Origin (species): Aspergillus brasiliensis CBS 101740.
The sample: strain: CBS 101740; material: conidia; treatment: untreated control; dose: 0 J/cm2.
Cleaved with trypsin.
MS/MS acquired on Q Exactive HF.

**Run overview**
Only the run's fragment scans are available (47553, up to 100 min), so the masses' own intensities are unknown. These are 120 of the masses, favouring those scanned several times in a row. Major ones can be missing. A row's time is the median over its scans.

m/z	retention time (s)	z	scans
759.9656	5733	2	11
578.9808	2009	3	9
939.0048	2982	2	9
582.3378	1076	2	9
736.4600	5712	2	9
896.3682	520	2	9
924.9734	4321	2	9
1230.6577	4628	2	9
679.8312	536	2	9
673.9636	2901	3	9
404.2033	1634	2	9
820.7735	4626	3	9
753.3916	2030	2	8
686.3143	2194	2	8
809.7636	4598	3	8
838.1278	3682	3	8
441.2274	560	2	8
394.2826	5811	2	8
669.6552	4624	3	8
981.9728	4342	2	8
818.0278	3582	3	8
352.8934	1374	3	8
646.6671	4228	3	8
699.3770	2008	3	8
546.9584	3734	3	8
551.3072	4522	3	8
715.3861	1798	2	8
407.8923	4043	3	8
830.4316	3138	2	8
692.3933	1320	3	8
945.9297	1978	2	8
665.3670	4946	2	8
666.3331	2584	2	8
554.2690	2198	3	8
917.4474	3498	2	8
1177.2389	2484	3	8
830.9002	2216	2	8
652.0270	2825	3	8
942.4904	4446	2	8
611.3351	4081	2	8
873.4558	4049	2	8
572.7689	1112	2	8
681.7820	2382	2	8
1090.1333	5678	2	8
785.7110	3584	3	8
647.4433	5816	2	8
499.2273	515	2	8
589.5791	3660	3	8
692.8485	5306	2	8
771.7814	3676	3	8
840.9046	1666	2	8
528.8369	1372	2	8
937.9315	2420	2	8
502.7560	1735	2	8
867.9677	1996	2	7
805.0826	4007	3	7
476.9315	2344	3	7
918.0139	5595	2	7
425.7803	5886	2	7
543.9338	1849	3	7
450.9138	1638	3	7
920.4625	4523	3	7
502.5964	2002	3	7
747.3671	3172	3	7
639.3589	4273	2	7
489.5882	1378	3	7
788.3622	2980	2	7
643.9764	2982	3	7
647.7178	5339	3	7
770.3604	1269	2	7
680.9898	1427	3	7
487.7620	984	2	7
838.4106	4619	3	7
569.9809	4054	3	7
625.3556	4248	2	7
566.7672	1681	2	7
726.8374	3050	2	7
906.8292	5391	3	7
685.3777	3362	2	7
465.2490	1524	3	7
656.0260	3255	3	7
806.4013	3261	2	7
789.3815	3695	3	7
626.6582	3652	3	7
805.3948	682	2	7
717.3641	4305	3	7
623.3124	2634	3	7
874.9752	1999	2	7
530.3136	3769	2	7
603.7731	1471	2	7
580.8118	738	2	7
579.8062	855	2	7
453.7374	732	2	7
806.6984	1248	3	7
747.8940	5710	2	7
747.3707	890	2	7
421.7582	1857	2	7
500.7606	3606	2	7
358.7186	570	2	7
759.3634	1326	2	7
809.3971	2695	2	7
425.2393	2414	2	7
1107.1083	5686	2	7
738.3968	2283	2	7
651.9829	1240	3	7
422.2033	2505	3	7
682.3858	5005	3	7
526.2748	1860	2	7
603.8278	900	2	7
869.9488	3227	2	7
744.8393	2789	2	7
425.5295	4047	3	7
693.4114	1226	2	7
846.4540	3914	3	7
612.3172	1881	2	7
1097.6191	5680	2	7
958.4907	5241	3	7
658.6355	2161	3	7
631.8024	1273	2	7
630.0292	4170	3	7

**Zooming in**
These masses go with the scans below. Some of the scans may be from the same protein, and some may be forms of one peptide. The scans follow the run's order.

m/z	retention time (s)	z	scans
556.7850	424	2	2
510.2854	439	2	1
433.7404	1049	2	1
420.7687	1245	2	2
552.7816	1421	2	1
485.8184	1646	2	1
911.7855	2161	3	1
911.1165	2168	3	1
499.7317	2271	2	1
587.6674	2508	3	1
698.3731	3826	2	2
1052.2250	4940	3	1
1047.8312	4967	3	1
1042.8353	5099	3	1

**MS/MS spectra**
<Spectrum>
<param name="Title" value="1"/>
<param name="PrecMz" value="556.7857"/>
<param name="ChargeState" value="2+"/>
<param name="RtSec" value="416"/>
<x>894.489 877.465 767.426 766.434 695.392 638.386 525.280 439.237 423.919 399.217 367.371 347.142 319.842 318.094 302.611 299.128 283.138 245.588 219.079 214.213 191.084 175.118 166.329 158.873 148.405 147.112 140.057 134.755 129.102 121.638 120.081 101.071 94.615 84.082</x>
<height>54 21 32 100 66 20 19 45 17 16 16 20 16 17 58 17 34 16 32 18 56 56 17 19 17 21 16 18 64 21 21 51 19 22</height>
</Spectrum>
Peptide call: M(+15.99)AQAGLNHVR - 99%
Interpreted peaks: 766.434 = y7, 695.392 = y6, 175.118 = y1, 191.084 = a2, 894.489 = y8, 101.071 = immonium Q, 439.237 = y8-NH3 2+, 283.138 = b3-CH4SO, 219.079 = b2, 877.465 = y8-NH3, 347.142 = b3, 638.386 = y5, 525.280 = y4

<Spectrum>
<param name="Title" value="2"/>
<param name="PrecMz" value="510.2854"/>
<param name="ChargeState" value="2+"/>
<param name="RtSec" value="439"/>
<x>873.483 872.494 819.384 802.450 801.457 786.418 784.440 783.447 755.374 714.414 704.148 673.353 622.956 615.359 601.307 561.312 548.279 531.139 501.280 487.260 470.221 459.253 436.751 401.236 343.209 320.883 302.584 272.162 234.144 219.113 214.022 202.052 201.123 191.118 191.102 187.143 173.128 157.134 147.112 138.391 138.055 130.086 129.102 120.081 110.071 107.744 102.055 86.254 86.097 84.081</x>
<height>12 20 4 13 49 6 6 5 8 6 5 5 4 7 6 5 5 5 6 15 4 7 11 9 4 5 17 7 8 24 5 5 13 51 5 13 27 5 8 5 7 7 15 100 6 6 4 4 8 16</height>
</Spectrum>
Peptide call: FASVRPQSK - 99%
Interpreted peaks: 120.081 = immonium F, 191.118 = a2, 801.457 = y7, 219.113 = b2, 872.494 = y8, 84.081 = immonium K-NH3, 129.102 = y1-H2O, 436.751 = y8 2+, 401.236 = y7 2+, 147.112 = y1, 234.144 = y2, 130.086 = y1-NH3, 615.359 = y5, 459.253 = y4, 786.418 = b7, 501.280 = precursor-H2O 2+, 714.414 = y6, 784.440 = y7-NH3, 561.312 = b5, 783.447 = y7-H2O, 343.209 = int(SVR)

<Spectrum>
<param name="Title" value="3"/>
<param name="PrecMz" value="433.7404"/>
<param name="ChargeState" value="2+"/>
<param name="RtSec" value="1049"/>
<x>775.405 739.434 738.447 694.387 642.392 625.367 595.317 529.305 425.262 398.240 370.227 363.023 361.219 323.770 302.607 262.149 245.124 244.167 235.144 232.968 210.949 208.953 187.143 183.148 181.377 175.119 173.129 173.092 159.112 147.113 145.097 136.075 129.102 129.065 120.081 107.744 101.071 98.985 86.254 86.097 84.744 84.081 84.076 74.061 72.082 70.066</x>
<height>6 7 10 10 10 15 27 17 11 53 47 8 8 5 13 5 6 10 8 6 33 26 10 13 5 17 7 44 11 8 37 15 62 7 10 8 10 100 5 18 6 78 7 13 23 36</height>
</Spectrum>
Peptide call: TAVYAVSR - 98%
Interpreted peaks: 173.092 = b2, 145.097 = a2, 595.317 = y5, 72.082 = immonium V, 175.119 = y1, 136.075 = immonium Y, 74.061 = a1, 694.387 = y6, 244.167 = a3, 361.219 = y3, 245.124 = y2-NH3, 262.149 = y2

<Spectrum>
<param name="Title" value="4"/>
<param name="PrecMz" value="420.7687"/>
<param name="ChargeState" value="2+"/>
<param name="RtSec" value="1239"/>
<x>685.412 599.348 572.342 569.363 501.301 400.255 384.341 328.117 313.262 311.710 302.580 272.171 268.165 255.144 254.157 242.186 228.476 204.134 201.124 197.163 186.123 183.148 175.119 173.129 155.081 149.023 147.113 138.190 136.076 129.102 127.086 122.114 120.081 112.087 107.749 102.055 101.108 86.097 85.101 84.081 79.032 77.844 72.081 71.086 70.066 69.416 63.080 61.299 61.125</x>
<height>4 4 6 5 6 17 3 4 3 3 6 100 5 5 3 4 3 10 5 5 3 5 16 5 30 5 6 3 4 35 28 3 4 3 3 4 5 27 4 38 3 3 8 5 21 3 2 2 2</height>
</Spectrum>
Peptide call: KLVLDPR - 65%
Interpreted peaks: 272.171 = y2, 84.081 = immonium K-NH3, 86.097 = immonium L/I, 70.066 = immonium P, 175.119 = y1, 72.081 = immonium V, 569.363 = b5, 255.144 = y2-NH3, 101.108 = a1, 599.348 = y5, 242.186 = b2, 313.262 = a3, 112.087 = immonium R-NH3
Further peaks fit a co-eluting peptide: GPLATPVGK (2+, m/z 420.25): 147.113 = y1, 155.081 = b2, 204.134 = y2, 268.165 = b3, 400.255 = y4, 501.301 = y5, 572.342 = y6

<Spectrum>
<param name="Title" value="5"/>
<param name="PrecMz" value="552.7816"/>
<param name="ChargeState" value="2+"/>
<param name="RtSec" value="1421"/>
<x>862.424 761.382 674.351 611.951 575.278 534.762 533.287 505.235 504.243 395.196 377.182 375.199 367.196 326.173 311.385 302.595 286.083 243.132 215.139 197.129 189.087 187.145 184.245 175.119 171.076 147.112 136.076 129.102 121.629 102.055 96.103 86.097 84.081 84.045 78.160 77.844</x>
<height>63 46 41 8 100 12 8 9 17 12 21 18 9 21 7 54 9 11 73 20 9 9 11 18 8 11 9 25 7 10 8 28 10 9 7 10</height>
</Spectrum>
Peptide call: ELTSVAEAER - 99%
Interpreted peaks: 575.278 = y5, 215.139 = a2, 862.424 = y8, 761.382 = y7, 674.351 = y6, 86.097 = immonium L/I, 326.173 = b3-H2O, 375.199 = y3, 175.119 = y1, 504.243 = y4, 243.132 = b2, 102.055 = a1, 189.087 = int(TS), 84.045 = immonium E-H2O, 171.076 = int(TS-H2O)

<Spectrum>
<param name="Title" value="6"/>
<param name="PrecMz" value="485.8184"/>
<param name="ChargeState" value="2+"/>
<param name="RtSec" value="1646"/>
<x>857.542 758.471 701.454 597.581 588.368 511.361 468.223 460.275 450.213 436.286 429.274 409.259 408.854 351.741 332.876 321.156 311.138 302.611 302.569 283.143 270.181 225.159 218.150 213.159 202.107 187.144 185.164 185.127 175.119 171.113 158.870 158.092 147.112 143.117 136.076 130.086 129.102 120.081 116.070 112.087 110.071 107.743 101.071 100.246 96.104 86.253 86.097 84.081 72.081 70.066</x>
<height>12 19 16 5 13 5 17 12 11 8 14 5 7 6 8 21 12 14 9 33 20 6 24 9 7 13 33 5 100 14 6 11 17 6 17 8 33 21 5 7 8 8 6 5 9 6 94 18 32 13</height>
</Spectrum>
Peptide call: IGVIKLEAK - 99%
Interpreted peaks: 86.097 = immonium L/I, 129.102 = y1-H2O, 72.081 = immonium V, 218.150 = y2, 270.181 = b3, 84.081 = immonium K-NH3, 147.112 = y1, 701.454 = y6, 171.113 = b2, 429.274 = y8 2+, 588.368 = y5, 857.542 = y8, 460.275 = y4, 130.086 = y1-NH3, 143.117 = a2, 511.361 = b5

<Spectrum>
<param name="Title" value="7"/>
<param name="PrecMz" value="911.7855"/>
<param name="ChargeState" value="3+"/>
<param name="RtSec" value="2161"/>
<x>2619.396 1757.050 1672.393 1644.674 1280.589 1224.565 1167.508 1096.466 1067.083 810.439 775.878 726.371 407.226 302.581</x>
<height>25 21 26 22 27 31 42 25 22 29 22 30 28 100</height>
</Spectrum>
Peptide call: EGIRPVASPSDDKVIANAC(+57.02)ESQPYK picked at isotope +2 - 90%
Interpreted peaks: 1167.508 = y10, 1224.565 = b12, 726.371 = b14 2+, 810.439 = b8, 407.226 = y3, 1280.589 = y11, 1096.466 = y9

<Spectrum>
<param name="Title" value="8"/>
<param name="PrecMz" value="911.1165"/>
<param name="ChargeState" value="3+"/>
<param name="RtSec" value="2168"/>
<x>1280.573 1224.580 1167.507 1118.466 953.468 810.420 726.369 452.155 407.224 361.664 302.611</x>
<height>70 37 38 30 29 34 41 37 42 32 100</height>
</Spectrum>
Peptide call: EGIRPVASPSDDKVIANAC(+57.02)ESQPYK - 60%
Interpreted peaks: 1280.573 = y11, 407.224 = y3, 726.369 = b14 2+, 1167.507 = y10, 1224.580 = b12

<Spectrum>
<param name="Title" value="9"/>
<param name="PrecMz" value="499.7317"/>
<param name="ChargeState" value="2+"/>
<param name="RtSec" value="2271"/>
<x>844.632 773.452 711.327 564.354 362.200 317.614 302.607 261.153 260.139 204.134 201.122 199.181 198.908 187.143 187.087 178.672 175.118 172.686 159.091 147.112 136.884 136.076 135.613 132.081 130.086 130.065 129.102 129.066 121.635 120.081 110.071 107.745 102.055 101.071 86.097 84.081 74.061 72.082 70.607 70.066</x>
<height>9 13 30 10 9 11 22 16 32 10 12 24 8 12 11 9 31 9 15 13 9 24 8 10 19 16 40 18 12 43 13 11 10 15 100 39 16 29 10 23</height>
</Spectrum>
Peptide call: TWSDFTGGK - 99%
Interpreted peaks: 120.081 = immonium F, 129.102 = y1-H2O, 84.081 = immonium K-NH3, 260.139 = a2, 711.327 = y7, 130.086 = y1-NH3, 74.061 = a1, 261.153 = y3, 159.091 = immonium W, 147.112 = y1, 204.134 = y2, 362.200 = y4

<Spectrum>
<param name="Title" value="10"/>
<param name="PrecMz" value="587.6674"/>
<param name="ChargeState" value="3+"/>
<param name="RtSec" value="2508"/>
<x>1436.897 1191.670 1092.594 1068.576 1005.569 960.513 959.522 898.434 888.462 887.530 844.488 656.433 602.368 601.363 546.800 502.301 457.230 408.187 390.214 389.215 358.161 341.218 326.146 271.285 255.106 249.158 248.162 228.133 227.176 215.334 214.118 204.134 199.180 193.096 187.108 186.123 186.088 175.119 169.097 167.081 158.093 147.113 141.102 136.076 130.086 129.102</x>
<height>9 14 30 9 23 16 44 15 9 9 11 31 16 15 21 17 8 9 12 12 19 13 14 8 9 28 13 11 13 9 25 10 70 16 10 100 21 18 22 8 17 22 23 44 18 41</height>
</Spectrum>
Peptide call: LLNASAVSPDHPVVITK - 99%
Interpreted peaks: 199.180 = a2, 129.102 = y1-H2O, 656.433 = y6, 1092.594 = y10, 1005.569 = y9, 147.113 = y1, 546.800 = y10 2+, 130.086 = y1-NH3, 1191.670 = y11, 341.218 = b3, 227.176 = b2, 248.162 = y2

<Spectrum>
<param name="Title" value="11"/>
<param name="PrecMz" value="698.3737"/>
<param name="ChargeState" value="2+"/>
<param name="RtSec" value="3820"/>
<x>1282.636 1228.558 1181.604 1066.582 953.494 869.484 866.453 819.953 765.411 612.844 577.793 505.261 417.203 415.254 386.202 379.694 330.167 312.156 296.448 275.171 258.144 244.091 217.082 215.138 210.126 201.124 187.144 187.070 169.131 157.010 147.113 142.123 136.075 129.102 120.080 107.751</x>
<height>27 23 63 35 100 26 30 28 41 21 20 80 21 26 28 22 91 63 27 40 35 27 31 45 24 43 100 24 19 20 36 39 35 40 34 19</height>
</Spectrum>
Peptide call: ITDLSTFITEQK - 99%
Interpreted peaks: 953.494 = y8, 187.144 = a2, 330.167 = b3, 505.261 = y4, 1181.604 = y10, 312.156 = b3-H2O, 215.138 = b2, 201.124 = int(LS), 765.411 = y6, 129.102 = y1-H2O, 275.171 = y2, 147.113 = y1, 258.144 = y2-NH3, 1066.582 = y9, 120.080 = immonium F, 217.082 = int(TD), 866.453 = y7, 386.202 = y3-H2O, 1282.636 = y11

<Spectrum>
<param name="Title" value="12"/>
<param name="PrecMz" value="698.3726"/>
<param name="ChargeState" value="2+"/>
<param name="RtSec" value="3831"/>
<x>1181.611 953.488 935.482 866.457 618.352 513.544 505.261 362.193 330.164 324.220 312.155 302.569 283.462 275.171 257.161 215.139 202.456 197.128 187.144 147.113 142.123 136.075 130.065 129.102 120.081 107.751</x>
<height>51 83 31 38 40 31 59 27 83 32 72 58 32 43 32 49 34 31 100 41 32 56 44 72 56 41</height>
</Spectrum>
The same precursor as scan 11 and at about the same time. The peaks in common include scan 11's b2, b3, y1, y2, y4, y7, y8 and y10.
Peptide call: ITDLSTFITEQK - 99%
Interpreted peaks: 187.144 = a2, 330.164 = b3, 953.488 = y8, 312.155 = b3-H2O, 129.102 = y1-H2O, 505.261 = y4, 120.081 = immonium F, 1181.611 = y10, 215.139 = b2, 275.171 = y2, 147.113 = y1, 618.352 = y5, 866.457 = y7, 257.161 = y2-H2O, 197.128 = b2-H2O, 935.482 = y8-H2O

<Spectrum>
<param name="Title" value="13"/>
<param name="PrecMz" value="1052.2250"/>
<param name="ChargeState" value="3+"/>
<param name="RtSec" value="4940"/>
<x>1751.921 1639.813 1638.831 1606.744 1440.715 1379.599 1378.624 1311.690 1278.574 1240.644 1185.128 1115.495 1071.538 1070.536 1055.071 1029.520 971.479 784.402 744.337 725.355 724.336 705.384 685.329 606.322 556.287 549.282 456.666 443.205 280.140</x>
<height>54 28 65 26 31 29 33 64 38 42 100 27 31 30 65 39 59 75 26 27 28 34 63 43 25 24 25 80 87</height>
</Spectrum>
Peptide call: AHAYIEVPYPFILGNGVAGIVHEVGSSVTR picked at isotope +2 - 90%
Interpreted peaks: 1185.128 = y23 2+, 280.140 = b3, 443.205 = b4, 784.402 = b7, 1055.071 = y21 2+, 1638.831 = y17, 1311.690 = y13, 685.329 = b6, 971.479 = y9, 1751.921 = y18, 606.322 = y6, 1240.644 = y12, 705.384 = y7, 556.287 = b5

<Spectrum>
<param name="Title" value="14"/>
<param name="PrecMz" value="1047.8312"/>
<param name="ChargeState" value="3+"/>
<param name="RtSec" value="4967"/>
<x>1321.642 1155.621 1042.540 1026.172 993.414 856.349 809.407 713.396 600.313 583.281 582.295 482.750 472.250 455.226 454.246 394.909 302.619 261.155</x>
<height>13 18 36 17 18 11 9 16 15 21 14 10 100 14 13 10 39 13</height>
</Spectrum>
Peptide call: SLGPYDYIM(+15.99)TASGDAN(+0.98)GANAISEILQPNGGK - 25%; alternatively SLGPYDYIM(+15.99)TASGDANGANAISEILQPNGGK picked at isotope +1 - 25%
Interpreted peaks (first sequence): 472.250 = y5, 1042.540 = y10, 583.281 = y6-NH3, 1155.621 = y11, 713.396 = y7, 600.313 = y6, 455.226 = y5-NH3, 261.155 = y3

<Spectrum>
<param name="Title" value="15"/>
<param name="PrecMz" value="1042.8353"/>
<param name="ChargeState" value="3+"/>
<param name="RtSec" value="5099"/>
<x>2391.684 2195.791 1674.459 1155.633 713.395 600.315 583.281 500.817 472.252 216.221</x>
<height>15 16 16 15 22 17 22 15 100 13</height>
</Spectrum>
Peptide call: SLGPYDYIMTASGDANGANAISEILQPNGGK picked at isotope +2 - 40%; alternatively SLGPYDYIMTASGDAN(+0.98)GANAISEILQPNGGK picked at isotope +1 - 20%
Interpreted peaks (first sequence): 472.252 = y5, 713.395 = y7, 583.281 = y6-NH3, 600.315 = y6, 1155.633 = y11

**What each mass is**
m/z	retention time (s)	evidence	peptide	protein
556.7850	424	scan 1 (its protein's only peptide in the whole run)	M(+15.99)AQAGLNHVR	glucan 1,3-beta-glucosidase (A0A1L9UFY5) (rests on one peptide)
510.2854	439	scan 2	FASVRPQSK	Enoyl reductase (ER) domain-containing protein (A0A1L9UNP7)
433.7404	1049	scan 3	TAVYAVSR	General stress protein FMN-binding split barrel domain-containing protein (A0A1L9UP40)
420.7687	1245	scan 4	KLVLDPR (uncertain)	Enoyl reductase (ER) domain-containing protein (A0A1L9UNP7), if the peptide is right
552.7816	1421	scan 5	ELTSVAEAER	Carbamoyl phosphate synthase arginine-specific large chain, mitochondrial (A0A1L9UJQ2)
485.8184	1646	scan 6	IGVIKLEAK	General stress protein FMN-binding split barrel domain-containing protein (A0A1L9UP40)
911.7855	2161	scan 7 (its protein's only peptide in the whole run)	EGIRPVASPSDDKVIANAC(+57.02)ESQPYK picked at isotope +2	L-tryptophan decarboxylase PsiD-like domain-containing protein (A0A1L9U4D8) (rests on one peptide)
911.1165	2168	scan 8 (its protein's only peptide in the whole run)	EGIRPVASPSDDKVIANAC(+57.02)ESQPYK (uncertain)	L-tryptophan decarboxylase PsiD-like domain-containing protein (A0A1L9U4D8), if the peptide is right (rests on one peptide)
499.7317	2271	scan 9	TWSDFTGGK	Carbamoyl phosphate synthase arginine-specific large chain, mitochondrial (A0A1L9UJQ2)
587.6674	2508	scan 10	LLNASAVSPDHPVVITK	Carbamoyl phosphate synthase arginine-specific large chain, mitochondrial (A0A1L9UJQ2)
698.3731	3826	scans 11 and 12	ITDLSTFITEQK	General stress protein FMN-binding split barrel domain-containing protein (A0A1L9UP40)
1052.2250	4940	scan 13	AHAYIEVPYPFILGNGVAGIVHEVGSSVTR picked at isotope +2	Enoyl reductase (ER) domain-containing protein (A0A1L9UNP7)
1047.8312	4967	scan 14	SLGPYDYIM(+15.99)TASGDAN(+0.98)GANAISEILQPNGGK (only a guess)	Enoyl reductase (ER) domain-containing protein (A0A1L9UNP7), if the peptide is right
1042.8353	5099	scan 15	SLGPYDYIMTASGDANGANAISEILQPNGGK picked at isotope +2 (only a guess)	Enoyl reductase (ER) domain-containing protein (A0A1L9UNP7), if the peptide is right

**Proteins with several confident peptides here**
- Scans 2 and 13: 2 peptides of Enoyl reductase (ER) domain-containing protein (ASPBRDRAFT_28578, A0A1L9UNP7). These scans cover residues 50-79 and 246-254 of its 338 residues. Scans 4, 14 and 15 may belong here too.
- Scans 3, 6, 11 and 12: 3 peptides of General stress protein FMN-binding split barrel domain-containing protein (ASPBRDRAFT_28729, A0A1L9UP40). These scans cover residues 33-44 and 153-169 of its 211 residues.
- Scans 5, 9 and 10: 3 peptides of Carbamoyl phosphate synthase arginine-specific large chain, mitochondrial (ASPBRDRAFT_126460, A0A1L9UJQ2). These scans cover residues 776-785, 820-836 and 1162-1170 of its 1172 residues.